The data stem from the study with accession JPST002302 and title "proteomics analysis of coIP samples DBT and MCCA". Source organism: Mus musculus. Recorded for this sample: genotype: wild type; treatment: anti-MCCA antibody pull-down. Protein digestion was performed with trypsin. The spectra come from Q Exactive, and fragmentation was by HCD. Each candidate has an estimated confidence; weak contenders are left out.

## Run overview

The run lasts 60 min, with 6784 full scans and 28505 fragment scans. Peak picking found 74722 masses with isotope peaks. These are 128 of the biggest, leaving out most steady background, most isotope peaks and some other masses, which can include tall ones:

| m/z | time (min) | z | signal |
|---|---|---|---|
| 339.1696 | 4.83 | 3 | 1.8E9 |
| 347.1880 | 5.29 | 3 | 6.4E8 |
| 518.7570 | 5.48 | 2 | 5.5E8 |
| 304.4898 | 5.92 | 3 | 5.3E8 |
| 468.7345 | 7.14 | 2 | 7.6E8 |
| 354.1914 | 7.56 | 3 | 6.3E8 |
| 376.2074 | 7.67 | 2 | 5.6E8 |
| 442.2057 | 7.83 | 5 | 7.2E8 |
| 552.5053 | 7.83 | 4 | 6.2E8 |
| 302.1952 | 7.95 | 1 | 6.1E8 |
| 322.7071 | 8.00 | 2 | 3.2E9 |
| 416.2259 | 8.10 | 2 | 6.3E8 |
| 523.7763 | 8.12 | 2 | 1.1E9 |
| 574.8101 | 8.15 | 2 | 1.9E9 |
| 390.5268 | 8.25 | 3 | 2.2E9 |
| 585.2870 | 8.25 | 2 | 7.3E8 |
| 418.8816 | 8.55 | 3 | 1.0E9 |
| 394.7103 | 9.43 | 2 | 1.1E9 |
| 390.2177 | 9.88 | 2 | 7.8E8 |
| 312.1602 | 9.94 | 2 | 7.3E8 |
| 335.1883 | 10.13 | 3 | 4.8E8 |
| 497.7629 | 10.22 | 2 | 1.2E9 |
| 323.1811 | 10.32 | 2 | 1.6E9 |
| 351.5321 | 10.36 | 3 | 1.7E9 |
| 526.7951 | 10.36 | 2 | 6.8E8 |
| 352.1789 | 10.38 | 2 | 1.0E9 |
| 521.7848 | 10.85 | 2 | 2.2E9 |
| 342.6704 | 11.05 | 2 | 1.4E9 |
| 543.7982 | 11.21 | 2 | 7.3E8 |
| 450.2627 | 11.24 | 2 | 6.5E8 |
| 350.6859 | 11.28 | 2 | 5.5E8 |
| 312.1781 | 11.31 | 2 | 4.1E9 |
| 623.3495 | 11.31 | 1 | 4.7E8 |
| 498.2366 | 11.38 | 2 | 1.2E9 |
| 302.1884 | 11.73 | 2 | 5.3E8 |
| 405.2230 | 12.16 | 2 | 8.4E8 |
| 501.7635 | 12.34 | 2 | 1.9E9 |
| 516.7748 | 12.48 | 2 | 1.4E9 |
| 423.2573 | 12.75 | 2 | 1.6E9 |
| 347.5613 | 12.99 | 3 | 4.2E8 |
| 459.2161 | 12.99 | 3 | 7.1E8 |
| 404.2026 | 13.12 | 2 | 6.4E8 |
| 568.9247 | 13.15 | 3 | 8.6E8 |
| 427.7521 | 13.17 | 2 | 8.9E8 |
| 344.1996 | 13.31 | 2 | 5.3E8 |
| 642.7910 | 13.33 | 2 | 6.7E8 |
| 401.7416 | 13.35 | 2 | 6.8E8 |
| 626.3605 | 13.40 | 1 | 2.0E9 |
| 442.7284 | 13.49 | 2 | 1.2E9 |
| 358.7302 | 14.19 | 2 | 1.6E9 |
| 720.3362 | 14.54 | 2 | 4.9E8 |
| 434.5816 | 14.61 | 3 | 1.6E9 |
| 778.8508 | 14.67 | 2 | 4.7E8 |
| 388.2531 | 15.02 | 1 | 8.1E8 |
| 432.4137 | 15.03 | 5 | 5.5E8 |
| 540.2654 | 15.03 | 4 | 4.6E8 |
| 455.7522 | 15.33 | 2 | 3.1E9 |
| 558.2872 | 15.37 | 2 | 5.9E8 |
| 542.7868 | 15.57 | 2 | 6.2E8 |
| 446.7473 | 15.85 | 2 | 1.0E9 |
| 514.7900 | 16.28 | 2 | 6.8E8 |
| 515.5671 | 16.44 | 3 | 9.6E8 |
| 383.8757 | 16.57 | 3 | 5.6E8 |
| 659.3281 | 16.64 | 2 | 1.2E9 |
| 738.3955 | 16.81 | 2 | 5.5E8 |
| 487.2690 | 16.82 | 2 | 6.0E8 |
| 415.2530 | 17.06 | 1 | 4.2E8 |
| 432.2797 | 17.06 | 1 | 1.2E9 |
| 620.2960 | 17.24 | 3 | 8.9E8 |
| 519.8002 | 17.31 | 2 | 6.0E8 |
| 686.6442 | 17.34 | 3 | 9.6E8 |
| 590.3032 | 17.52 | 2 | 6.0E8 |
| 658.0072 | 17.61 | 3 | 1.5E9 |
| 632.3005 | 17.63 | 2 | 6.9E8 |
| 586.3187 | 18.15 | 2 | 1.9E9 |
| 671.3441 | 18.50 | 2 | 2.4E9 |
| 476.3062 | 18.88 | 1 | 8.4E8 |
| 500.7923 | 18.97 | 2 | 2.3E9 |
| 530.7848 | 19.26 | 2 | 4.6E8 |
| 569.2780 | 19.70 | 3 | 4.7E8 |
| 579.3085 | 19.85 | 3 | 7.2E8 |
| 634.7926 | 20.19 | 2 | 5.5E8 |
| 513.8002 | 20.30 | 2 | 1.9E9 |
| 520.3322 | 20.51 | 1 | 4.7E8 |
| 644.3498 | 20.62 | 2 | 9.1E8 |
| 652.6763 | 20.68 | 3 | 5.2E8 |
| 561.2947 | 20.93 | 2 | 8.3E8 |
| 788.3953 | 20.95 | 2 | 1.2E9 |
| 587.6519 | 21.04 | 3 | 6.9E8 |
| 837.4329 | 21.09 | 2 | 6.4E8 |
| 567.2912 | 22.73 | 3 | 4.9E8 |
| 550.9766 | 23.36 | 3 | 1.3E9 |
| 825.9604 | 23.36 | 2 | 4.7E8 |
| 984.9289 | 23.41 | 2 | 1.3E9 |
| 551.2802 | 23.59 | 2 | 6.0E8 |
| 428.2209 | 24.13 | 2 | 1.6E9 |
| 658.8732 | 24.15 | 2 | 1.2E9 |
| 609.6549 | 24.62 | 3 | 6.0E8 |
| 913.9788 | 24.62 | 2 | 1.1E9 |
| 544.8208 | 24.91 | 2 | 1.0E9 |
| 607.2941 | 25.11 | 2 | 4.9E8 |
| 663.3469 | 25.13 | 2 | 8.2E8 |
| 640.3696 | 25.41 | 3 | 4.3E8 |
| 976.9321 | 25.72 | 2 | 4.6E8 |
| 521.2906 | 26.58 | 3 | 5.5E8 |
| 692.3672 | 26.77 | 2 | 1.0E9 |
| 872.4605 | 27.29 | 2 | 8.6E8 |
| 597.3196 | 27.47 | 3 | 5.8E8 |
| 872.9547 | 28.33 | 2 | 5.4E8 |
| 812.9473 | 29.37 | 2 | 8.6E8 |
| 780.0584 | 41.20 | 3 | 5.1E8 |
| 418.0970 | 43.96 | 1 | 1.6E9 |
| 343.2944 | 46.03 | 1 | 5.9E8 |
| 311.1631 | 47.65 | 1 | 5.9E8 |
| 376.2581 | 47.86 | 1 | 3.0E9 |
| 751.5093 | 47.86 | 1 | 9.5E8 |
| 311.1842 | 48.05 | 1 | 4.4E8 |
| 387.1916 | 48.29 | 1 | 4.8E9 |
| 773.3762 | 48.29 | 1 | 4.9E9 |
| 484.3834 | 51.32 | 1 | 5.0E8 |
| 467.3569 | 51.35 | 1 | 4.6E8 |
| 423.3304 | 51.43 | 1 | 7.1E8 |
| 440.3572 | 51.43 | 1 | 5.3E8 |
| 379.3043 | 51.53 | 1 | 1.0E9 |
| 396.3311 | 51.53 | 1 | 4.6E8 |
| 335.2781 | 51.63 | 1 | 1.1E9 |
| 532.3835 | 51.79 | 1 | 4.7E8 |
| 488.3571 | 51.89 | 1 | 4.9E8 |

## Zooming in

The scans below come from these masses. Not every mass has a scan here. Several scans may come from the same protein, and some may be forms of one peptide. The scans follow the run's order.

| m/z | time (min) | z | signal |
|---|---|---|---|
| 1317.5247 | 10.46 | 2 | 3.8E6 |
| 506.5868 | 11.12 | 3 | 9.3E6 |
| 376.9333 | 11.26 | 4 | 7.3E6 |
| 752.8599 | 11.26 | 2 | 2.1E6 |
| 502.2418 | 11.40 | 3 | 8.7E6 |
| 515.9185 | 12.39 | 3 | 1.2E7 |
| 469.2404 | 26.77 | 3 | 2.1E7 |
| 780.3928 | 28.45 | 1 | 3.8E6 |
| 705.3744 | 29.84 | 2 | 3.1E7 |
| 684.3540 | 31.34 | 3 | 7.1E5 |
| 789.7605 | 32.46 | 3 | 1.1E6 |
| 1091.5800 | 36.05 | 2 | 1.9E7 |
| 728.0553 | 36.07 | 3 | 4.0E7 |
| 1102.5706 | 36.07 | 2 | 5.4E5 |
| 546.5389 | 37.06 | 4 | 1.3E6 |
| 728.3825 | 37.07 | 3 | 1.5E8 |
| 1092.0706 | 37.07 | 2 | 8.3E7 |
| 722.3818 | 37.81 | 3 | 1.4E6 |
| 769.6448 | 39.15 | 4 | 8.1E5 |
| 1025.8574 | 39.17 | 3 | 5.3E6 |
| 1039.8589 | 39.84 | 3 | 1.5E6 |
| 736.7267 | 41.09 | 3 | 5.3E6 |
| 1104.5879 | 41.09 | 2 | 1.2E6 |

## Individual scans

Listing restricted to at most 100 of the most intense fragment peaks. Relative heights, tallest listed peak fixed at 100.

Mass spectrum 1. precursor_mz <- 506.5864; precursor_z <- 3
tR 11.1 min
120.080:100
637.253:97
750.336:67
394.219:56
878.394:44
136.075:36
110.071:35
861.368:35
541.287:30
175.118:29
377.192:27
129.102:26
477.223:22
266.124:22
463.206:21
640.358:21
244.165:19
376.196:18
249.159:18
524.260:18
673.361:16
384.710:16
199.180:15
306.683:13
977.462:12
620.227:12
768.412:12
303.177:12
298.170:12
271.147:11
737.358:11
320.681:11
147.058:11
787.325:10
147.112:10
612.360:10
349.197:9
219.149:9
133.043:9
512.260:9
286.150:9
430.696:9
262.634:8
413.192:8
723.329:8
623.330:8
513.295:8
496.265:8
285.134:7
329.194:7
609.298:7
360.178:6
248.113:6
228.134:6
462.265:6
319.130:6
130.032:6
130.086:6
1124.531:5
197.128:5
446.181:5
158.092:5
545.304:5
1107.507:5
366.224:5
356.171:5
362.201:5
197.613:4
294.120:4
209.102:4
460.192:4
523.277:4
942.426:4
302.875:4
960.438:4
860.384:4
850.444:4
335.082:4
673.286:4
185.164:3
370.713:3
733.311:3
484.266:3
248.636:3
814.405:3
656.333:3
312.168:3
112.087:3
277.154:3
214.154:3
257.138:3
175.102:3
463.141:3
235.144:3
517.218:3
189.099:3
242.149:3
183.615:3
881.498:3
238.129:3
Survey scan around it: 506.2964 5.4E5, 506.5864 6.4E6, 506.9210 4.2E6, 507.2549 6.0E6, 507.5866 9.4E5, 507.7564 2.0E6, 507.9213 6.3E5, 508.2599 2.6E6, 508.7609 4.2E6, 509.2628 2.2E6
Peak labels:
y1 +R: 175.118
y2 +Q: 303.177
y3 +C[Propionamide]: 477.223
y4 +C[Carbamidomethyl]: 637.253
y4++: 319.130
y5 +L: 750.336
y6 +Q: 878.394
y7 +V: 977.462
y8 +F: 1124.531
b4: 394.219
b4++: 197.613
b5 +F: 541.287
b5++: 271.147
b6 +V: 640.358
b6++: 320.681
b7 +Q: 768.412
b7++: 384.710
b8 +L: 881.498
y1-NH3: 158.092
y2-NH3: 286.150
y3-NH3: 460.192
y4-NH3: 620.227
y5-NH3: 733.311
y6-NH3: 861.368
y7-NH3: 960.438
y8-NH3: 1107.507
b3-H2O++: 120.080
b4-NH3: 377.192
b4-NH3++: 189.099
b5-H2O: 523.277
b5-NH3: 524.260
b5-NH3++: 262.634
b6-NH3: 623.330
b6-NH3++: 312.168
b7-NH3++: 376.196
b9-H2O++: 512.260
a4: 366.224
a5: 513.295
a6: 612.360
AH internal: 209.102
QL-CO internal: 214.154
VQ internal: 228.134
QL internal: 242.149
HF-CO internal: 257.138
GAH internal: 266.124
HF internal: 285.134
C[Carbamidomethyl]C[Propionamide] internal: 335.082
AHF internal: 356.171
GAHF internal: 413.192
C[Carbamidomethyl]C[Propionamide]Q internal: 463.141
imm(H): 110.071
imm(R-NH3): 112.087
imm(C(cam)): 133.043
Candidates: {"KGAHFVQLC[Carbamidomethyl]C[Propionamide]QR": "good, 90%"}
From: Methylcrotonoyl-CoA carboxylase beta chain, mitochondrial (Mccc2, Q3ULD5)

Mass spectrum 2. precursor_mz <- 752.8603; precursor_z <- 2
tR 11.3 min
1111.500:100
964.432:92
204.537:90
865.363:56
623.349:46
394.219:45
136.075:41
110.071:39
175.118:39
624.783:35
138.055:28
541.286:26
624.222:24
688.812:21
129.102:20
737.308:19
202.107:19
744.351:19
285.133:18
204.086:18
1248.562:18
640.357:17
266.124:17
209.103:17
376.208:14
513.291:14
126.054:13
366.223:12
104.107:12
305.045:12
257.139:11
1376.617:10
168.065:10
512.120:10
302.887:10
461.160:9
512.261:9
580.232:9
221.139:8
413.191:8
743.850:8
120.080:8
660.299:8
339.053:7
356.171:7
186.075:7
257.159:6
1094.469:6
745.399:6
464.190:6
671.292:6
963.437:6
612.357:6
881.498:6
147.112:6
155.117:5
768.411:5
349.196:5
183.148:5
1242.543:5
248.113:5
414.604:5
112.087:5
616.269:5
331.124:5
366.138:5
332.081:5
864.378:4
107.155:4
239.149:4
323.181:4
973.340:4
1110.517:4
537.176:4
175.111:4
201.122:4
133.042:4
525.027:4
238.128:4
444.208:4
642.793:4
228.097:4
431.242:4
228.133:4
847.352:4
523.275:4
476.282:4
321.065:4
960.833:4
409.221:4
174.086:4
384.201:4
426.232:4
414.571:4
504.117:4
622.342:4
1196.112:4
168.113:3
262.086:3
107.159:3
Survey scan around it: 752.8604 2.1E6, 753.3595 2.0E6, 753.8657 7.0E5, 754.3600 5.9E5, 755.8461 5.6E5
Compared with scan 1, this peptide measures about 13.03 Da lighter. Recurring here: scan 1's b4, b5, b6, b7, b8 and y1. Moved by the same mass: that scan's y3 to 464.190, y4 to 624.222, y5 to 737.308, y6 to 865.363, y7 to 964.432.
Peak labels:
y1 +R: 175.118
y3 +C[Carbamidomethyl]Q[Deamidated]: 464.190
y4 +C[Carbamidomethyl]: 624.222
y5 +L: 737.308
y6 +Q: 865.363
y7 +V: 964.432
y8 +F: 1111.500
y9 +H: 1248.562
y9++: 624.783
y10++ +A: 660.299
y11 +G: 1376.617
y11++: 688.812
b3 +KGA: 257.159
b4 +H: 394.219
b5 +F: 541.286
b6 +V: 640.357
b7 +Q: 768.411
b8 +L: 881.498
y8-NH3: 1094.469
y9-NH3++: 616.269
b2-H2O: 168.113
b3-H2O: 239.149
b4-H2O: 376.208
b5-H2O: 523.275
b6-H2O: 622.342
b9-H2O++: 512.261
a4: 366.223
a5: 513.291
a6: 612.357
precursor-H2O++: 743.850
precursor-NH3++: 744.351
AH internal: 209.103
VQ internal: 228.133
HF-CO internal: 257.139
GAH internal: 266.124
HF internal: 285.133
C[Carbamidomethyl]C[Carbamidomethyl] internal: 321.065
AHF internal: 356.171
HFV internal: 384.201
GAHF internal: 413.191
imm(H): 110.071
imm(R-NH3): 112.087
imm(F): 120.080
imm(C(cam)): 133.042
Candidates: {"KGAHFVQLC[Carbamidomethyl]C[Carbamidomethyl]Q[Deamidated]R": "firm, 99%"}
From: Methylcrotonoyl-CoA carboxylase beta chain, mitochondrial (Mccc2, Q3ULD5)

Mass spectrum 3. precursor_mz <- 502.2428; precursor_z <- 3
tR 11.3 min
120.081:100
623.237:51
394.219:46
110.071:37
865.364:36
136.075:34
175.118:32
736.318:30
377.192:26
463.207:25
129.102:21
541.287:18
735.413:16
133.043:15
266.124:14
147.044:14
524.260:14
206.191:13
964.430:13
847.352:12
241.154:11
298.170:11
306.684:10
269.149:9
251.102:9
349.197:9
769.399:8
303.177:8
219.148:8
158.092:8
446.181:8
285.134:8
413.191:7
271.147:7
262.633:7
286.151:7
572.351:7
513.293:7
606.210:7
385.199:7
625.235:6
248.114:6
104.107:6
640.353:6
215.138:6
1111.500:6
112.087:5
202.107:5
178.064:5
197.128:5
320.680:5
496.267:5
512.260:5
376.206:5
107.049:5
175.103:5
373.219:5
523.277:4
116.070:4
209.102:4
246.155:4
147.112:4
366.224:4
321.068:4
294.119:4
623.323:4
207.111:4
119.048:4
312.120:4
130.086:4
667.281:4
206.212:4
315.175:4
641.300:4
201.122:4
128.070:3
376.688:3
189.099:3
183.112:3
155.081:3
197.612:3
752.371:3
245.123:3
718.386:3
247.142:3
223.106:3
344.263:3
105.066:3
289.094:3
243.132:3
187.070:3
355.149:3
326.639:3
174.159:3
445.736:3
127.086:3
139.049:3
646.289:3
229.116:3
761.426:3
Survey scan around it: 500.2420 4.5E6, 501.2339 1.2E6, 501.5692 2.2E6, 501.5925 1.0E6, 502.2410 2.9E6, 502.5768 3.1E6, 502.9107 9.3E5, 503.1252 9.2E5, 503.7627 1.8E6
Same neutral mass as scan 2, at another charge and at about the same time. A modification may sit on another residue here, which would move the fragments between the two sites. Recurring here: scan 2's b4, b5, b6, y1, y6, y7 and y8.
Peak labels:
y1 +R: 175.118
y2 +Q: 303.177
y3 +C[Carbamidomethyl]: 463.207
y4 +C[Carbamidomethyl]: 623.237
y4++: 312.120
y5 +L: 736.318
y6 +Q[Deamidated]: 865.364
y7 +V: 964.430
y8 +F: 1111.500
b4: 394.219
b4++: 197.612
b5 +F: 541.287
b5++: 271.147
b6 +V: 640.353
b6++: 320.680
b7 +Q[Deamidated]: 769.399
b7++: 385.199
y1-NH3: 158.092
y2-NH3: 286.151
y3-NH3: 446.181
y4-NH3: 606.210
b3-H2O++: 120.081
b4-H2O: 376.206
b4-NH3: 377.192
b4-NH3++: 189.099
b5-H2O: 523.277
b5-NH3: 524.260
b5-NH3++: 262.633
b6-NH3: 623.323
b7-NH3: 752.371
b7-NH3++: 376.688
a4: 366.224
a5: 513.293
VQ[Deamidated]-CO internal: 201.122
AH internal: 209.102
Q[Deamidated]L-CO internal: 215.138
FV-CO internal: 219.148
VQ[Deamidated] internal: 229.116
Q[Deamidated]L internal: 243.132
FV internal: 247.142
GAH internal: 266.124
HF internal: 285.134
C[Carbamidomethyl]Q internal: 289.094
C[Carbamidomethyl]C[Carbamidomethyl] internal: 321.068
GAHF internal: 413.191
imm(H): 110.071
imm(R-NH3): 112.087
imm(C(cam)): 133.043
Candidates: {"KGAHFVQ[Deamidated]LC[Carbamidomethyl]C[Carbamidomethyl]QR": "firm, 99%"}
From: Methylcrotonoyl-CoA carboxylase beta chain, mitochondrial (Mccc2, Q3ULD5)

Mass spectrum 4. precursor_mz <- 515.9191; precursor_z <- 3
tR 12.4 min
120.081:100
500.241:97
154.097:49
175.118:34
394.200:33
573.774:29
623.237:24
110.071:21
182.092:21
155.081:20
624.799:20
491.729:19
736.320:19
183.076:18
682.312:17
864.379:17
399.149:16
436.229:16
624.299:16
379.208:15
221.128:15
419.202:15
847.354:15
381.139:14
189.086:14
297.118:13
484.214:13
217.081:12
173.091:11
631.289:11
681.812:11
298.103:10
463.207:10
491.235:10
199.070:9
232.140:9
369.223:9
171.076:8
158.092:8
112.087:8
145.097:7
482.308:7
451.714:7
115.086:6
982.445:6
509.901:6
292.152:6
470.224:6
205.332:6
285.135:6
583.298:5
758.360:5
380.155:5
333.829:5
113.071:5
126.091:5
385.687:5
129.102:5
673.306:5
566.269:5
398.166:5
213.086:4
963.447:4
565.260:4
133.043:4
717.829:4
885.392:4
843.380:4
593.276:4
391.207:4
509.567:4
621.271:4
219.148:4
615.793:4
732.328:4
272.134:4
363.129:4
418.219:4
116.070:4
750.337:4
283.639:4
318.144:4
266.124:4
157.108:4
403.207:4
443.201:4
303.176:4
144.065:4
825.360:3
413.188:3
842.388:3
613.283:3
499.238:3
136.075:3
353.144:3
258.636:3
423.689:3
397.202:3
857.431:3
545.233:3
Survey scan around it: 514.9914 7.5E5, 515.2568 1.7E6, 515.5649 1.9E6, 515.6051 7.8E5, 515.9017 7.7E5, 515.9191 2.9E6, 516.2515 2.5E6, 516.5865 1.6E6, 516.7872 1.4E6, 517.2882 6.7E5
Relative to scan 3, the neutral mass is about 41.03 Da heavier. The peaks in common include that scan's y1, y2, y3, y4 and y5.
Peak labels:
y1 +R: 175.118
y2 +Q: 303.176
y3 +C[Carbamidomethyl]: 463.207
y4 +C[Carbamidomethyl]: 623.237
y5 +L: 736.320
y6 +Q: 864.379
y7 +V: 963.447
b4: 436.229
b5 +F: 583.298
b5++: 292.152
y1-H2O: 157.108
y1-NH3: 158.092
y6-NH3: 847.354
b4-H2O: 418.219
b4-NH3: 419.202
b5-NH3: 566.269
b5-NH3++: 283.639
b7-NH3++: 397.202
b10-H2O++: 613.283
GAH internal: 266.124
imm(H): 110.071
imm(R-NH3): 112.087
imm(F): 120.081
imm(C(cam)): 133.043
Candidates: {"[Acetyl]-KGAHFVQLC[Carbamidomethyl]C[Carbamidomethyl]QR": "fair, 70%"}
From: Methylcrotonoyl-CoA carboxylase beta chain, mitochondrial (Mccc2, Q3ULD5), if the peptide is right

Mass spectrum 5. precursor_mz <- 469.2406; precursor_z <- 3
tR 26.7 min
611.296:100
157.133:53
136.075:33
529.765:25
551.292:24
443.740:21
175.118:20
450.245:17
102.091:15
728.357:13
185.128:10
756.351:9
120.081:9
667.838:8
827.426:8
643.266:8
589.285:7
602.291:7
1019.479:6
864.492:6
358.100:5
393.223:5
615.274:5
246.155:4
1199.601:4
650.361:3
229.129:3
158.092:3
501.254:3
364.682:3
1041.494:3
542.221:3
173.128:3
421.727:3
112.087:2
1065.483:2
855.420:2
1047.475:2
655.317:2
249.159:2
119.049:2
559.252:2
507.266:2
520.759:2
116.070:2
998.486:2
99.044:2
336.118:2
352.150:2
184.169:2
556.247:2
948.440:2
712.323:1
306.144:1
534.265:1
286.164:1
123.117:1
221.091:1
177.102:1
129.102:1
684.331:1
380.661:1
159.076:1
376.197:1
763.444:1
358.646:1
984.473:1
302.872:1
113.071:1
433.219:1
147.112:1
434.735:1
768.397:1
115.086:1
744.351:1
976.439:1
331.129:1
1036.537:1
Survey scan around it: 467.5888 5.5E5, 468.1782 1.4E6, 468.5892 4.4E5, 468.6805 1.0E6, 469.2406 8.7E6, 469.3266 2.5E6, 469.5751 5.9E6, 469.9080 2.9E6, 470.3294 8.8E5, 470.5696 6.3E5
Peak labels:
y1 +R: 175.118
y2 +A: 246.155
y3 +F: 393.223
y4 +G: 450.245
y5 +T: 551.292
y6 +V: 650.361
y7 +L: 763.444
y8 +T: 864.492
y9++ +D[Cation:Na]: 501.254
y10++ +G: 529.765
y11++ +Y: 611.296
y12++ +L: 667.838
b2 +AL: 185.128
b5 +YGD[Cation:Na]: 542.221
b6 +T: 643.266
b7 +L: 756.351
b8 +V: 855.420
y1-NH3: 158.092
y2-NH3: 229.129
y3-NH3: 376.197
y4-NH3: 433.219
y5-NH3: 534.265
y9-NH3: 984.473
y10-NH3: 1041.494
y10-H2O++: 520.759
y11-H2O++: 602.291
a2: 157.133
a6: 615.274
a7: 728.357
a8: 827.426
TG internal: 159.076
YG internal: 221.091
TGF internal: 306.144
D[Cation:Na]TL internal: 352.150
YGD[Cation:Na] internal: 358.100
imm(R-NH3): 112.087
imm(F): 120.081
imm(Y): 136.075
Candidates: {"ALYGDTLVTGFAR with a sodium ion in place of a proton (+21.982 Da) (unlocalised)": "good, 90%"}
From: Methylcrotonoyl-CoA carboxylase beta chain, mitochondrial (Mccc2, Q3ULD5)

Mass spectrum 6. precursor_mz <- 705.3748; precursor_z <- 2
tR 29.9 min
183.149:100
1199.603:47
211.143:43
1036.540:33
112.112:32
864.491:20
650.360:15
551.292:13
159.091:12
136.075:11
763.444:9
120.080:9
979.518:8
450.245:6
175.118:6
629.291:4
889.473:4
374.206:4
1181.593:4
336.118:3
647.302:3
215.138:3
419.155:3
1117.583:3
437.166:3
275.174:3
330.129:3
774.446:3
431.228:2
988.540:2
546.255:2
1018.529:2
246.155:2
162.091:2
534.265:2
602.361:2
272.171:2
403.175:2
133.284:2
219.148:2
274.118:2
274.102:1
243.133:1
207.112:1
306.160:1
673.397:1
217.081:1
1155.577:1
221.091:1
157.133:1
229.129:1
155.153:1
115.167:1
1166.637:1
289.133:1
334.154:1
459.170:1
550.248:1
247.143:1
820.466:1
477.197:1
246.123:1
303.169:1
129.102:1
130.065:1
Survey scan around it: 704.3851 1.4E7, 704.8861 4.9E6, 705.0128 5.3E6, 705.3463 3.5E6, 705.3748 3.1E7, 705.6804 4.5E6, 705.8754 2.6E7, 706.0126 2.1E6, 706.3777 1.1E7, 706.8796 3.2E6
Against scan 5, the neutral mass is about 4.04 Da heavier. Recurring here: scan 5's y1, y2, y4, y5, y6, y7 and y8. Moved by the same mass: that scan's b5 to 546.255, b6 to 647.302.
Peak labels:
y1 +R: 175.118
y2 +A: 246.155
y4 +GF: 450.245
y5 +T: 551.292
y6 +V: 650.360
y7 +L: 763.444
y8 +T: 864.491
y9 +D: 979.518
y10 +G: 1036.540
y11 +Y: 1199.603
b2 +[Delta:H(2)C(2)]-AL: 211.143
b3 +Y: 374.206
b4 +G: 431.228
b5 +D: 546.255
b6 +T: 647.302
y2-NH3: 229.129
y5-NH3: 534.265
y10-H2O: 1018.529
y11-H2O: 1181.593
b6-H2O: 629.291
a2: 183.149
TL internal: 215.138
DT internal: 217.081
YG internal: 221.091
GDT internal: 274.102
YGD internal: 336.118
YGDT internal: 437.166
imm(F): 120.080
imm(Y): 136.075
Candidates: {"[Delta:H(2)C(2)]-ALYGDTLVTGFAR": "fair, 80%"}
From: Methylcrotonoyl-CoA carboxylase beta chain, mitochondrial (Mccc2, Q3ULD5), if the peptide is right

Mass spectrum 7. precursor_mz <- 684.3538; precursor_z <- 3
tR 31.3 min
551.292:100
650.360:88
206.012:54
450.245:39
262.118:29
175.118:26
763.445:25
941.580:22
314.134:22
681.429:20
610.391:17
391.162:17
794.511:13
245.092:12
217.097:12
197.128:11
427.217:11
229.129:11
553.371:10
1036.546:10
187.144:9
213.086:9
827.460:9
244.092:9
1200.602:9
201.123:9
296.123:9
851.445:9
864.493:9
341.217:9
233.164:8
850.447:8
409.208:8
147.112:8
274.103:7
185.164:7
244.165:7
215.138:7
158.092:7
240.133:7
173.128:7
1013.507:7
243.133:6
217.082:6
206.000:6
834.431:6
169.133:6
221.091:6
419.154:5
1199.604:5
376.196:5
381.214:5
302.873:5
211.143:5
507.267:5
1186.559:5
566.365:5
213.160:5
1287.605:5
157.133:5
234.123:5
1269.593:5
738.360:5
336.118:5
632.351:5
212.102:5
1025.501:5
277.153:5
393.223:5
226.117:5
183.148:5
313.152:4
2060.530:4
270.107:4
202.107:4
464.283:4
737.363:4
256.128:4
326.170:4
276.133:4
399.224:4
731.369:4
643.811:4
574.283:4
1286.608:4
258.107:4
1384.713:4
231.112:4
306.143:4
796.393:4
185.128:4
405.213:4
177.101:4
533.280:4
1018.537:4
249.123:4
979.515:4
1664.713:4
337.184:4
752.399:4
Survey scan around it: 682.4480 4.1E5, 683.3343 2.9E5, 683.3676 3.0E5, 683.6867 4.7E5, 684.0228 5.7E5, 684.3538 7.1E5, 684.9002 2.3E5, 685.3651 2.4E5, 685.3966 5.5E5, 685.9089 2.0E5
Peak labels:
y1 +R: 175.118
y3 +FA: 393.223
y4 +G: 450.245
y5 +T: 551.292
y6 +V: 650.360
y7 +L: 763.445
y8 +T: 864.493
y9 +D: 979.515
y10 +G: 1036.546
y11 +Y: 1199.604
b2 +FN: 262.118
b3 +E: 391.162
b6 +FKA: 737.363
b7 +L: 850.447
b8 +Y: 1013.507
b11 +GDT: 1286.608
b11++: 643.811
y1-NH3: 158.092
y2-NH3: 229.129
y3-NH3: 376.196
y5-H2O: 533.280
y6-H2O: 632.351
y10-H2O: 1018.537
b2-NH3: 245.092
b11-NH3: 1269.593
a2: 234.123
AL-CO internal: 157.133
VT-CO internal: 173.128
AL internal: 185.128
LV-CO internal: 185.164
TL-CO internal: 187.144
TL-H2O internal: 197.128
VT internal: 201.123
LV internal: 213.160
TL internal: 215.138
DT internal: 217.082
YG internal: 221.091
NE internal: 244.092
GDT internal: 274.103
GFA internal: 276.133
LY internal: 277.153
TGF internal: 306.143
YGD internal: 336.118
EFK internal: 405.213
b6 isotope: 738.360
b7 isotope: 851.445
y11 isotope: 1200.602
b11 isotope: 1287.605
Candidates: {"FNEFKALYGDTLVTGFAR at M+2": "firm, 99%"}
From: Methylcrotonoyl-CoA carboxylase beta chain, mitochondrial (Mccc2, Q3ULD5)

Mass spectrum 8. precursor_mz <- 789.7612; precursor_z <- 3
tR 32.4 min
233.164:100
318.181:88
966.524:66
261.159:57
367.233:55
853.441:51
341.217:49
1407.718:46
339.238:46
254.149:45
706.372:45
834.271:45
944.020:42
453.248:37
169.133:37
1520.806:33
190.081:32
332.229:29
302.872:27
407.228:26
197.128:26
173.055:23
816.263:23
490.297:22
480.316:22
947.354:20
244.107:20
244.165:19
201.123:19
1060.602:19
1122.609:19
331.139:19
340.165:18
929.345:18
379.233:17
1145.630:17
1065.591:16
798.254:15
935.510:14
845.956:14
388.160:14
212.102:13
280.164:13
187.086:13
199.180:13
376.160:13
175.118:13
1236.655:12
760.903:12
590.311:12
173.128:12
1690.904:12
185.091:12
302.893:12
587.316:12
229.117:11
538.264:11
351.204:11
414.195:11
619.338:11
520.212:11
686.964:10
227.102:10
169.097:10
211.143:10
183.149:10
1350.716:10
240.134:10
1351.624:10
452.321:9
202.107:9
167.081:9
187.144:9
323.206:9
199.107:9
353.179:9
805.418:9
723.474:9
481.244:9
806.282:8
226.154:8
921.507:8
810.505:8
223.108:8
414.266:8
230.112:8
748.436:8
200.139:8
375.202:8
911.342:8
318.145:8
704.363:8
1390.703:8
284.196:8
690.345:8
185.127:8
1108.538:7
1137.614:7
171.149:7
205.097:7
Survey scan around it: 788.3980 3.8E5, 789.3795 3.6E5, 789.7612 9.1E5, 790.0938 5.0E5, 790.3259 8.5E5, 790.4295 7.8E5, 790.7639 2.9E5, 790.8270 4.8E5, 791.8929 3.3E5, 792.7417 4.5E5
Peak labels:
y2 +K[Carbamidomethyl]K: 332.229
y4 +SA: 490.297
y5 +E: 619.338
y6 +S: 706.372
y7 +F: 853.441
y8 +L: 966.524
y9 +V: 1065.591
y10 +G: 1122.609
y11 +N: 1236.655
y13 +GN: 1407.718
y13++: 704.363
y14 +I: 1520.806
y14++: 760.903
y16 +GI: 1690.904
y16++: 845.956
y18++ +PV: 944.020
b2 +IF: 261.159
b3 +G: 318.181
b4 +Y: 481.244
y13-NH3: 1390.703
y18-NH3++: 935.510
a2: 233.164
a4: 453.248
PVG internal: 254.149
GII internal: 284.196
GYP internal: 318.145
GIIG internal: 341.217
PVGI internal: 367.233
PVGII internal: 480.316
Candidates: {"IFGYPVGIIGNNGVLFSESAK[Carbamidomethyl]K": "fair, 65%", "IFGYPVGIIGNNGVLFSESAKK[Carbamidomethyl]": "speculative, 10%"}
The doubt is over which residue is modified.
From: Methylcrotonoyl-CoA carboxylase beta chain, mitochondrial (Mccc2, Q3ULD5), if the peptide is right

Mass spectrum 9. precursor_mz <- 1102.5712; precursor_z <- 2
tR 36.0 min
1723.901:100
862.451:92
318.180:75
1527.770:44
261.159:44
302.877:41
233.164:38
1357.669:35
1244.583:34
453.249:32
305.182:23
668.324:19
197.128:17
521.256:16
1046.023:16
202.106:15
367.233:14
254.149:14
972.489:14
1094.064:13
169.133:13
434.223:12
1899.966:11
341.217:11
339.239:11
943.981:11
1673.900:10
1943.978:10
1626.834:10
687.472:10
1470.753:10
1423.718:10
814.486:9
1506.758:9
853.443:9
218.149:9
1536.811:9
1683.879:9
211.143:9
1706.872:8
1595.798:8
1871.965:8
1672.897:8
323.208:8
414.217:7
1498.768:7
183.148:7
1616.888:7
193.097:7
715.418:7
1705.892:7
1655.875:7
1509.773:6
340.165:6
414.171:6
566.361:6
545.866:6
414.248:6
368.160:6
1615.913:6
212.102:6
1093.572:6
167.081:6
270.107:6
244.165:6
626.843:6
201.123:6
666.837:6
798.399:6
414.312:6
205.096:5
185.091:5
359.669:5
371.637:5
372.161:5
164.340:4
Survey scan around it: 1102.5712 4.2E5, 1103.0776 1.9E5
Peak labels: nothing assigned
Candidates: unknown

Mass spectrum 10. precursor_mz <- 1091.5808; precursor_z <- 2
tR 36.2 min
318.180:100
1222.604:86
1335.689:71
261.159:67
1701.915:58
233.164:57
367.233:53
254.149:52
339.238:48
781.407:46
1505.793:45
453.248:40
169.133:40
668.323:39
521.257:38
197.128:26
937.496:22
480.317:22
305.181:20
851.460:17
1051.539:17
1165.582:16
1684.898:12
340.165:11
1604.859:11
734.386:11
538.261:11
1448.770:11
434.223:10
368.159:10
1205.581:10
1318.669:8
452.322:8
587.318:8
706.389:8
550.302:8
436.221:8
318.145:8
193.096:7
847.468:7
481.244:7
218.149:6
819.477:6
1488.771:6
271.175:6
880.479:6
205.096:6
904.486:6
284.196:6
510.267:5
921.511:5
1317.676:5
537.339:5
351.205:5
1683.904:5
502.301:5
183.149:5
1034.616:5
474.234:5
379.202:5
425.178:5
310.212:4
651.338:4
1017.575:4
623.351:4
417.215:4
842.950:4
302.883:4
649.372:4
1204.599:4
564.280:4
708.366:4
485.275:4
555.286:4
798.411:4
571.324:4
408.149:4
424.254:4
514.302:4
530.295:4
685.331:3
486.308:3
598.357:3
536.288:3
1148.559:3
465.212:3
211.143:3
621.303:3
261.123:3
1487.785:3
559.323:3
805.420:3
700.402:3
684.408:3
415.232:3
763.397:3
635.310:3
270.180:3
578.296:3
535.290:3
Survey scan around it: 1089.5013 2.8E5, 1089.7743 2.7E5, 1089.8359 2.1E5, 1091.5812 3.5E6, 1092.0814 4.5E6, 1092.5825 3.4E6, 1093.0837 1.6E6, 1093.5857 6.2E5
Peak labels:
y2 +AK: 218.149
y3 +S: 305.181
y4 +E: 434.223
y5 +S: 521.257
y6 +F: 668.323
y7 +L: 781.407
y8 +V: 880.479
y9 +G: 937.496
y10 +N: 1051.539
y11 +N: 1165.582
y12 +G: 1222.604
y13 +I: 1335.689
y14 +I: 1448.770
y15 +G: 1505.793
y16 +V: 1604.859
y17 +P: 1701.915
y17++: 851.460
b2 +IF: 261.159
b3 +G: 318.180
b4 +Y: 481.244
b5 +P: 578.296
b7 +VG: 734.386
b8 +I: 847.468
b10 +IG: 1017.575
y7-H2O: 763.397
y11-NH3: 1148.559
y12-H2O: 1204.599
y12-NH3: 1205.581
y13-H2O: 1317.676
y13-NH3: 1318.669
y15-H2O: 1487.785
y15-NH3: 1488.771
y17-H2O: 1683.904
y17-NH3: 1684.898
y17-NH3++: 842.950
a2: 233.164
a4: 453.248
a5: 550.302
a7: 706.389
a8: 819.477
PV-CO internal: 169.133
PV internal: 197.128
FG internal: 205.096
PVG internal: 254.149
YP internal: 261.123
VGI internal: 270.180
GII internal: 284.196
GYP internal: 318.145
PVGI internal: 367.233
FGY internal: 368.159
GYPV internal: 417.215
FGYP internal: 465.212
PVGII internal: 480.317
PVGIIG internal: 537.339
Candidates: {"IFGYPVGIIGNNGVLFSESAK": "firm, 99%"}
From: Methylcrotonoyl-CoA carboxylase beta chain, mitochondrial (Mccc2, Q3ULD5)

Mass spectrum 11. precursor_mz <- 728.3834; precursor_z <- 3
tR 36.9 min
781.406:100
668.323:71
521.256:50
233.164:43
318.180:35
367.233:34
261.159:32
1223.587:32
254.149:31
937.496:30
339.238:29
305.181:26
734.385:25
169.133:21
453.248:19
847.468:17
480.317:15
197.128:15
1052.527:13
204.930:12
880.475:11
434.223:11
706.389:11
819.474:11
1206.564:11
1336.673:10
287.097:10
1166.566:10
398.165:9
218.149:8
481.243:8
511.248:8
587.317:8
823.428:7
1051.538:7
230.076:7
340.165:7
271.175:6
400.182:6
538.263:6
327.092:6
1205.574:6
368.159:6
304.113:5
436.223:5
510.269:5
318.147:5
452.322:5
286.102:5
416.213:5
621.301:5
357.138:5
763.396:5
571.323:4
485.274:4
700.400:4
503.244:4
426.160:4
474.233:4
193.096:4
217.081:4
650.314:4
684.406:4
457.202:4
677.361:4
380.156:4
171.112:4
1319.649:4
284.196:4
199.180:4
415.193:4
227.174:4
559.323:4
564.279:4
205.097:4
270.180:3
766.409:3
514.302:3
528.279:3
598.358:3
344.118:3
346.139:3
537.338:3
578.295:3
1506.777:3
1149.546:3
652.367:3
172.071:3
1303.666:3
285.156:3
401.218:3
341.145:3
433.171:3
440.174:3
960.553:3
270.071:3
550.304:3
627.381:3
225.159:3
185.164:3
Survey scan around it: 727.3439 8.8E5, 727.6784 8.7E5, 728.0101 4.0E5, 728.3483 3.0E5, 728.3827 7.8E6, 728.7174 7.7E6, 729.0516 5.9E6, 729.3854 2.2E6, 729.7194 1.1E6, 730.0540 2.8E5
Relative to scan 10, this peptide measures about 0.98 Da heavier. Shared peaks include that scan's y2, y3, y4, y5, y6, y7, y8 and y9. Moved by the same mass: that scan's y10 to 1052.527, y11 to 1166.566, y12 to 1223.587, y13 to 1336.673, y15 to 1506.777.
Peak labels:
y2 +AK: 218.149
y3 +S: 305.181
y4 +E: 434.223
y5 +S: 521.256
y6 +F: 668.323
y7 +L: 781.406
y8 +V: 880.475
y9 +G: 937.496
y10 +N[Deamidated]: 1052.527
y11 +N: 1166.566
y12 +G: 1223.587
y13 +I: 1336.673
y15 +GI: 1506.777
b2 +IF: 261.159
b3 +G: 318.180
b4 +Y: 481.243
b5 +P: 578.295
b6 +V: 677.361
b7 +G: 734.385
b8 +I: 847.468
b9 +I: 960.553
b13: 1303.666
y4-H2O: 416.213
y5-H2O: 503.244
y6-H2O: 650.314
y7-H2O: 763.396
y11-NH3: 1149.546
y12-H2O: 1205.574
y12-NH3: 1206.564
y13-NH3: 1319.649
a2: 233.164
a4: 453.248
a5: 550.304
a7: 706.389
a8: 819.474
PV-CO internal: 169.133
GI internal: 171.112
GN internal: 172.071
PV internal: 197.128
II-CO internal: 199.180
FG internal: 205.097
SE internal: 217.081
II internal: 227.174
NN[Deamidated] internal: 230.076
PVG internal: 254.149
VGI internal: 270.180
GII internal: 284.196
IGN internal: 285.156
SES-H2O internal: 286.102
GNN[Deamidated] internal: 287.097
SES internal: 304.113
GNN[Deamidated]G internal: 344.118
PVGI internal: 367.233
FGY internal: 368.159
IGNN[Deamidated] internal: 400.182
PVGII internal: 480.317
PVGIIG internal: 537.338
Candidates: {"IFGYPVGIIGNN[Deamidated]GVLFSESAK": "good, 90%", "IFGYPVGIIGN[Deamidated]NGVLFSESAK": "speculative, 10%"}
The doubt is over which residue is modified.
From: Methylcrotonoyl-CoA carboxylase beta chain, mitochondrial (Mccc2, Q3ULD5)

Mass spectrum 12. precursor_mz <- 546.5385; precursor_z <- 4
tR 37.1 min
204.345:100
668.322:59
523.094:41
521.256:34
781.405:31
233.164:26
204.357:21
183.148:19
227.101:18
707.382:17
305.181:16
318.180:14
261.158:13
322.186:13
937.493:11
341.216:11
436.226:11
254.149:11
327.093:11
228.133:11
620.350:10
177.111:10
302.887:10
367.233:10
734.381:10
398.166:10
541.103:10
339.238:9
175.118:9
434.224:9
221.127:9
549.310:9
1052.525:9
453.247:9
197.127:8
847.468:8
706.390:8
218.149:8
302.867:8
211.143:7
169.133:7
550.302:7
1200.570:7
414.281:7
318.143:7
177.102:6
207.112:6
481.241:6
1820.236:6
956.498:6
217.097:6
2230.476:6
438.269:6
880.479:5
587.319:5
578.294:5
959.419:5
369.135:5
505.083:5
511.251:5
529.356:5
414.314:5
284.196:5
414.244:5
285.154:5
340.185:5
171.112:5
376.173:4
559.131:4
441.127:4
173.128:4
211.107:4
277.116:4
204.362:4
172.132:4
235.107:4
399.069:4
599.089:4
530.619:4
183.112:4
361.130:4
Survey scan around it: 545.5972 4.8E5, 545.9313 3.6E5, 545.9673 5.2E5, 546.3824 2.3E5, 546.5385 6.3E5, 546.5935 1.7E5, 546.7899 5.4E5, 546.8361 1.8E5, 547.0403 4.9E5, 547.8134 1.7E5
Same neutral mass as scan 11, in a different charge state and at about the same time. Recurring here: that scan's y3, y4, y5, y6, y7, y8, y9 and y10.
Peak labels:
y2 +AK: 218.149
y3 +S: 305.181
y4 +E: 434.224
y5 +S: 521.256
y6 +F: 668.322
y7 +L: 781.405
y8 +V: 880.479
y9 +G: 937.493
y10 +N[Deamidated]: 1052.525
b2 +IF: 261.158
b3 +G: 318.180
b4 +Y: 481.241
b5 +P: 578.294
b7 +VG: 734.381
b8 +I: 847.468
a2: 233.164
a4: 453.247
a5: 550.302
a7: 706.390
PVG internal: 254.149
GII internal: 284.196
IGN internal: 285.154
GYP internal: 318.143
GIIG internal: 341.216
PVGI internal: 367.233
Candidates: {"IFGYPVGIIGNN[Deamidated]GVLFSESAK": "good, 85%"}
From: Methylcrotonoyl-CoA carboxylase beta chain, mitochondrial (Mccc2, Q3ULD5)

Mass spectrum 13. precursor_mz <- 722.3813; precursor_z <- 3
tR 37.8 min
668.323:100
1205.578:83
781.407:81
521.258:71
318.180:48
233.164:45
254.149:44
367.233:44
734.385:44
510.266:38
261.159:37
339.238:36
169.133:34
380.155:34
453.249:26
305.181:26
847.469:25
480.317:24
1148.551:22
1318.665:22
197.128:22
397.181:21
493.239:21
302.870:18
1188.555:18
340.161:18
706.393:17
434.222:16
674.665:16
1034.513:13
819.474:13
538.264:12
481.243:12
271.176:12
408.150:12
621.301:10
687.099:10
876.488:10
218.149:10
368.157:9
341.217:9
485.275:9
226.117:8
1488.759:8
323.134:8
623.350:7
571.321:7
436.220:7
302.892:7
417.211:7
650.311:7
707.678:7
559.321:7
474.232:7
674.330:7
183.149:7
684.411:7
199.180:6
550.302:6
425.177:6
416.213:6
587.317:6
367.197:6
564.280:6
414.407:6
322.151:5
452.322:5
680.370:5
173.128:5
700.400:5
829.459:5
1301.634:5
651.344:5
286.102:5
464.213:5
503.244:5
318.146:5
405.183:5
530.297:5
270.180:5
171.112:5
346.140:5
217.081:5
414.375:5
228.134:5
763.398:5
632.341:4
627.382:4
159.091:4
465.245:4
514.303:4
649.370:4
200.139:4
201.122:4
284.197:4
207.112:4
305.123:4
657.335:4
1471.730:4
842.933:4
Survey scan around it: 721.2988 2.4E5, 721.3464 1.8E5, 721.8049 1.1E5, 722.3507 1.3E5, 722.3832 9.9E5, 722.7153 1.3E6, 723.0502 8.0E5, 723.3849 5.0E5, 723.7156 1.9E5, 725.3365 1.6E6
Relative to scan 10, the neutral mass is about 17.02 Da lighter. The peaks in common include that scan's b7, b8, y2, y3, y4, y5, y6 and y7. Shifted by that mass: that scan's y10 to 1034.513, y11 to 1148.551, y12 to 1205.578, y13 to 1318.665, y15 to 1488.759.
Peak labels:
y2 +AK: 218.149
y3 +S: 305.181
y4 +E: 434.222
y5 +S: 521.258
y6 +F: 668.323
y7 +L: 781.407
y10 +N[Ammonia-loss]GV: 1034.513
y11 +N: 1148.551
y12 +G: 1205.578
y13 +I: 1318.665
y15 +GI: 1488.759
b2 +IF: 261.159
b3 +G: 318.180
b4 +Y: 481.243
b7 +PVG: 734.385
b8 +I: 847.469
y2-H2O: 200.139
y2-NH3: 201.122
y4-H2O: 416.213
y5-H2O: 503.244
y6-H2O: 650.311
y7-H2O: 763.398
y12-NH3: 1188.555
y13-NH3: 1301.634
y15-NH3: 1471.730
b8-H2O: 829.459
a2: 233.164
a4: 453.249
a7: 706.393
a8: 819.474
PV-CO internal: 169.133
GI internal: 171.112
PV internal: 197.128
SE internal: 217.081
PVG internal: 254.149
VGI internal: 270.180
GII internal: 284.197
GYP internal: 318.146
GIIG internal: 341.217
N[Ammonia-loss]GVL internal: 367.197
PVGI internal: 367.233
FGY internal: 368.157
GYPV internal: 417.211
PVGII internal: 480.317
Candidates: {"IFGYPVGIIGNN[Ammonia-loss]GVLFSESAK": "tentative, 50%", "IFGYPVGIIGN[Ammonia-loss]NGVLFSESAK": "speculative, 20%"}
The doubt is over which residue is modified.
From: Methylcrotonoyl-CoA carboxylase beta chain, mitochondrial (Mccc2, Q3ULD5), if the peptide is right

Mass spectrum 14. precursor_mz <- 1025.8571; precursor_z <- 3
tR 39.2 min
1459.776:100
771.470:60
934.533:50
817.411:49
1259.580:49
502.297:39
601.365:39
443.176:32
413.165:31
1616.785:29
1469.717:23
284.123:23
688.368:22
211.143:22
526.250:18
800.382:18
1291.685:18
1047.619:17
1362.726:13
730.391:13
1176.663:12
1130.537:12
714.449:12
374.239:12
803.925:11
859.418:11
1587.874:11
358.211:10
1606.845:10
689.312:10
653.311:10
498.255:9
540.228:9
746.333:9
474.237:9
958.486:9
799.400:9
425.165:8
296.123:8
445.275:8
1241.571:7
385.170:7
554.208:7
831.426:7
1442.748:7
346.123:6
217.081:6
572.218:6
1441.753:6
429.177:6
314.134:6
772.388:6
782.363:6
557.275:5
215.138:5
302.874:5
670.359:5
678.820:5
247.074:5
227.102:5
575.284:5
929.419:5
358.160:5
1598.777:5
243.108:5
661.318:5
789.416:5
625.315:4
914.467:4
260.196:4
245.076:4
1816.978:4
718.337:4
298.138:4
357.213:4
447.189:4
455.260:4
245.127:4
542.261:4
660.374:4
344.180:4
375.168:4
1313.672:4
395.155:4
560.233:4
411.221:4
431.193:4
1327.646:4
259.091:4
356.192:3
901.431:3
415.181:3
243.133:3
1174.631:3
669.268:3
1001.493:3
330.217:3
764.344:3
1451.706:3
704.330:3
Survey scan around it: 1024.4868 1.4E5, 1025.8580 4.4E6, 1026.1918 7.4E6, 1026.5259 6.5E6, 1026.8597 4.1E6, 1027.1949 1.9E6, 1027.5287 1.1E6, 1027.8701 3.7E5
Peak labels:
y2 +LK: 260.196
y3 +N: 374.239
y4 +A: 445.275
y5 +G: 502.297
y6 +V: 601.365
y7 +I: 714.449
y8 +G: 771.470
y9 +Y: 934.533
y10 +L: 1047.619
y11 +E: 1176.663
y12 +D: 1291.685
y13 +A: 1362.726
y14 +P: 1459.776
y14++: 730.391
y15 +F: 1606.845
y15++: 803.925
y17 +PL: 1816.978
b3 +KMD: 375.168
b4 +V: 474.237
b5 +T: 575.284
b6 +I: 688.368
b7 +E: 817.411
b8 +P: 914.467
b9 +S: 1001.493
b10 +E: 1130.537
b11 +E: 1259.580
b12++ +P: 678.820
b13 +L: 1469.717
b14 +F: 1616.785
y3-NH3: 357.213
y14-H2O: 1441.753
y14-NH3: 1442.748
b5-H2O: 557.275
b6-H2O: 670.359
b7-H2O: 799.400
b7-NH3: 800.382
b11-H2O: 1241.571
b13-H2O: 1451.706
b14-H2O: 1598.777
a6: 660.374
a7: 789.416
PL internal: 211.143
TI internal: 215.138
SE internal: 217.081
EP internal: 227.102
GAN internal: 243.108
IE internal: 243.133
DE internal: 245.076
FP internal: 245.127
MD internal: 247.074
EE internal: 259.091
PAD internal: 284.123
EPS-H2O internal: 296.123
EPS internal: 314.134
TIE internal: 344.180
SEE internal: 346.123
GANL internal: 356.192
DEL internal: 358.160
PLF internal: 358.211
PADE internal: 413.165
FPAD internal: 431.193
EPSE internal: 443.176
MDVT internal: 447.189
PADEL internal: 526.250
PSEEP internal: 540.228
PSEEPL internal: 653.311
PADELY internal: 689.312
Candidates: {"KMDVTIEPSEEPLFPADELYGIVGANLK": "firm, 99%"}
From: Methylcrotonoyl-CoA carboxylase beta chain, mitochondrial (Mccc2, Q3ULD5)

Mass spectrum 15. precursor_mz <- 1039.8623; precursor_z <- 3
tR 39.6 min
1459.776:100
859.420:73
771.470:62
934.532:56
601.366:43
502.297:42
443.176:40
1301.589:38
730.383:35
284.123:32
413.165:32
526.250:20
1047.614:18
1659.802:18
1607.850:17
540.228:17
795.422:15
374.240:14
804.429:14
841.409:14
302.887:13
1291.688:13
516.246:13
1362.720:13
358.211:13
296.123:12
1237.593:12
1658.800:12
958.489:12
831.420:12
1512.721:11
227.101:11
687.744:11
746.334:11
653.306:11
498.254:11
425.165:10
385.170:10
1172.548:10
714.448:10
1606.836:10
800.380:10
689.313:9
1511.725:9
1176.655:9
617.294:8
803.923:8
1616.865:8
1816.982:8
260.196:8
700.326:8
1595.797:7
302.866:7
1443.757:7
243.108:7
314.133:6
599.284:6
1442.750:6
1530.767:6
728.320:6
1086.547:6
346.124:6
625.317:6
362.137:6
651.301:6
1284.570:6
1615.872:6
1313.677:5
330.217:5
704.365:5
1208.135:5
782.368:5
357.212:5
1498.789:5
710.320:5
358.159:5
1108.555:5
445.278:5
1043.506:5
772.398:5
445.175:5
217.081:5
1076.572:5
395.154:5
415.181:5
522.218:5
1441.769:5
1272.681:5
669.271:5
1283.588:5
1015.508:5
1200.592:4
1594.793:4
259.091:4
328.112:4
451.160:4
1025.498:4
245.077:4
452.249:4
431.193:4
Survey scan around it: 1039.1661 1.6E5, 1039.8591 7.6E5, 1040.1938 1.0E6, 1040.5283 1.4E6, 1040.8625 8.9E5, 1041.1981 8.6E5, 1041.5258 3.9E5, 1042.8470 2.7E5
Compared with scan 14, the neutral mass is about 42.02 Da heavier. Recurring here: that scan's y10, y11, y12, y13, y14, y15, y15++ and y17. Moved by the same mass: scan 14's b4 to 516.246, b5 to 617.294, b6 to 730.383, b7 to 859.420, b9 to 1043.506.
Peak labels:
y2 +LK: 260.196
y3 +N: 374.240
y4 +A: 445.278
y5 +G: 502.297
y6 +V: 601.366
y7 +I: 714.448
y8 +G: 771.470
y9 +Y: 934.532
y10 +L: 1047.614
y11 +E: 1176.655
y12 +D: 1291.688
y13 +A: 1362.720
y14 +P: 1459.776
y15 +F: 1606.836
y15++: 803.923
y17 +PL: 1816.982
b4: 516.246
b5 +T: 617.294
b6 +I: 730.383
b7 +E: 859.420
b9 +PS: 1043.506
b10 +E: 1172.548
b11 +E: 1301.589
b11++: 651.301
b13 +PL: 1511.725
b14 +F: 1658.800
y3-NH3: 357.212
y14-H2O: 1441.769
y14-NH3: 1442.750
b4-CH4SO: 452.249
b5-H2O: 599.284
b7-CH4SO: 795.422
b7-H2O: 841.409
b9-H2O: 1025.498
b10-CH4SO: 1108.555
b11-CH4SO: 1237.593
b11-H2O: 1283.588
b11-NH3: 1284.570
b14-CH4SO: 1594.793
a7: 831.420
a9: 1015.508
SE internal: 217.081
EP internal: 227.101
GAN internal: 243.108
DE internal: 245.077
EE internal: 259.091
PAD internal: 284.123
EPS-H2O internal: 296.123
EPS internal: 314.133
SEE-H2O internal: 328.112
SEE internal: 346.124
DEL internal: 358.159
PLF internal: 358.211
M[Oxidation]DV internal: 362.137
PADE internal: 413.165
FPAD internal: 431.193
EPSE internal: 443.176
PADEL internal: 526.250
PSEEP internal: 540.228
PADELY internal: 689.313
y15++ isotope: 804.429
y14-NH3 isotope: 1443.757
b13 isotope: 1512.721
b14-CH4SO isotope: 1595.797
y15 isotope: 1607.850
b14 isotope: 1659.802
Candidates: {"[Delta:H(2)C(2)]-KM[Oxidation]DVTIEPSEEPLFPADELYGIVGANLK": "fair, 75%"}
From: Methylcrotonoyl-CoA carboxylase beta chain, mitochondrial (Mccc2, Q3ULD5), if the peptide is right

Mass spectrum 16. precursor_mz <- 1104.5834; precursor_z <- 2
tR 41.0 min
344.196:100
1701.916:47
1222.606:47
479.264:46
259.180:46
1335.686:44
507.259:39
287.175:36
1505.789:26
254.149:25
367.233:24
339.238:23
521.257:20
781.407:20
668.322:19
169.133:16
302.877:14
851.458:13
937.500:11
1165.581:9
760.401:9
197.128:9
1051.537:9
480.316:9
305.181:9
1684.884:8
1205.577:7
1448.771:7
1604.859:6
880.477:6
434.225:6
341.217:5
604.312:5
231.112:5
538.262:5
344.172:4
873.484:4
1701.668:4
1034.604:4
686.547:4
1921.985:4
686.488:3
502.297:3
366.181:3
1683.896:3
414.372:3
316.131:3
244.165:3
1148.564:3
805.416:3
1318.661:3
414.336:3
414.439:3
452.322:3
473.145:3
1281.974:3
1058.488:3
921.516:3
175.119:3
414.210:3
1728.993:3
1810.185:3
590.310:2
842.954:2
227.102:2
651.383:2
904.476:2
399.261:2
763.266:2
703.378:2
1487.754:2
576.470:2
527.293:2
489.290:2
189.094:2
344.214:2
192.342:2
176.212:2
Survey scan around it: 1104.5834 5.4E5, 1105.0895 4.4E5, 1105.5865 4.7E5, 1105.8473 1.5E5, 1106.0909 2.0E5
Against scan 10, this peptide measures about 26.01 Da heavier. Shared peaks include that scan's y11, y12, y13, y14, y15, y16, y17 and y17++. Shifted by that mass: that scan's b4 to 507.259, b5 to 604.312, b7 to 760.401, b8 to 873.484.
Peak labels:
y3 +SAK: 305.181
y4 +E: 434.225
y5 +S: 521.257
y6 +F: 668.322
y7 +L: 781.407
y8 +V: 880.477
y9 +G: 937.500
y10 +N: 1051.537
y11 +N: 1165.581
y12 +G: 1222.606
y13 +I: 1335.686
y14 +I: 1448.771
y15 +G: 1505.789
y16 +V: 1604.859
y17 +P: 1701.916
y17++: 851.458
y19 +GY: 1921.985
b2 +[Delta:H(2)C(2)]-IF: 287.175
b3 +G: 344.196
b4 +Y: 507.259
b5 +P: 604.312
b6 +V: 703.378
b7 +G: 760.401
b8 +I: 873.484
y11-NH3: 1148.564
y12-NH3: 1205.577
y13-NH3: 1318.661
y17-H2O: 1683.896
y17-NH3: 1684.884
y17-NH3++: 842.954
a2: 259.180
a4: 479.264
PV-CO internal: 169.133
PV internal: 197.128
PVG internal: 254.149
GIIG internal: 341.217
PVGI internal: 367.233
PVGII internal: 480.316
Candidates: {"[Delta:H(2)C(2)]-IFGYPVGIIGNNGVLFSESAK": "good, 90%"}
From: Methylcrotonoyl-CoA carboxylase beta chain, mitochondrial (Mccc2, Q3ULD5)

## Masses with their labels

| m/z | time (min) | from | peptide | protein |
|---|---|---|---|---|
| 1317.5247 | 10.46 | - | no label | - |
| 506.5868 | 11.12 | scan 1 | KGAHFVQLC[Carbamidomethyl]C[Propionamide]QR | Mccc2 |
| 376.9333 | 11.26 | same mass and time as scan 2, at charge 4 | KGAHFVQLC[Carbamidomethyl]C[Carbamidomethyl]Q[Deamidated]R | Mccc2 |
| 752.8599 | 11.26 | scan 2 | KGAHFVQLC[Carbamidomethyl]C[Carbamidomethyl]Q[Deamidated]R | Mccc2 |
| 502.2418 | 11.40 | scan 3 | KGAHFVQ[Deamidated]LC[Carbamidomethyl]C[Carbamidomethyl]QR | Mccc2 |
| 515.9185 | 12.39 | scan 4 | [Acetyl]-KGAHFVQLC[Carbamidomethyl]C[Carbamidomethyl]QR (uncertain) | Mccc2, if the peptide is right |
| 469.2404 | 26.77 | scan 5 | ALYGDTLVTGFAR and a sodium ion in place of a proton (+21.982 Da), position not fixed by the fragments | Mccc2 |
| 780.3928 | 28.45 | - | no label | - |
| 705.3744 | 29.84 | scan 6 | [Delta:H(2)C(2)]-ALYGDTLVTGFAR (uncertain) | Mccc2, if the peptide is right |
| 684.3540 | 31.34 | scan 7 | FNEFKALYGDTLVTGFAR at M+2 | Mccc2 |
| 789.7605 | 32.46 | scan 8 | IFGYPVGIIGNNGVLFSESAK[Carbamidomethyl]K (uncertain) | Mccc2, if the peptide is right |
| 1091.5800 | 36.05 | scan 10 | IFGYPVGIIGNNGVLFSESAK | Mccc2 |
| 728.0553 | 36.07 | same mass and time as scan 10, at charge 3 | IFGYPVGIIGNNGVLFSESAK | Mccc2 |
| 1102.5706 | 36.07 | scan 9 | no label | - |
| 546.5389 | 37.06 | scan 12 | IFGYPVGIIGNN[Deamidated]GVLFSESAK | Mccc2 |
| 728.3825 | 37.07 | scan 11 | IFGYPVGIIGNN[Deamidated]GVLFSESAK (site uncertain) | Mccc2 |
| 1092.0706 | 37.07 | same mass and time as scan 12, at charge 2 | IFGYPVGIIGNN[Deamidated]GVLFSESAK | Mccc2 |
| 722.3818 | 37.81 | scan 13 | IFGYPVGIIGNN[Ammonia-loss]GVLFSESAK (uncertain) | Mccc2, if the peptide is right |
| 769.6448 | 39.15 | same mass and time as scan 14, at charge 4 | KMDVTIEPSEEPLFPADELYGIVGANLK | Mccc2 |
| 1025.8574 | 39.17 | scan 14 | KMDVTIEPSEEPLFPADELYGIVGANLK | Mccc2 |
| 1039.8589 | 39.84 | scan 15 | [Delta:H(2)C(2)]-KM[Oxidation]DVTIEPSEEPLFPADELYGIVGANLK (uncertain) | Mccc2, if the peptide is right |
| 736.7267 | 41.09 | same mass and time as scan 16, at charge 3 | [Delta:H(2)C(2)]-IFGYPVGIIGNNGVLFSESAK | Mccc2 |
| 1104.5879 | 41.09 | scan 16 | [Delta:H(2)C(2)]-IFGYPVGIIGNNGVLFSESAK | Mccc2 |

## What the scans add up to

- Scans 1, 2, 3, 5, 7, 10, 11, 12, 14 and 16: 5 peptides of Methylcrotonoyl-CoA carboxylase beta chain, mitochondrial (Mccc2, Q3ULD5). These scans cover residues 299-326 and 344-394 of its 563 residues. Scans 4, 6, 8, 13 and 15 may belong here too.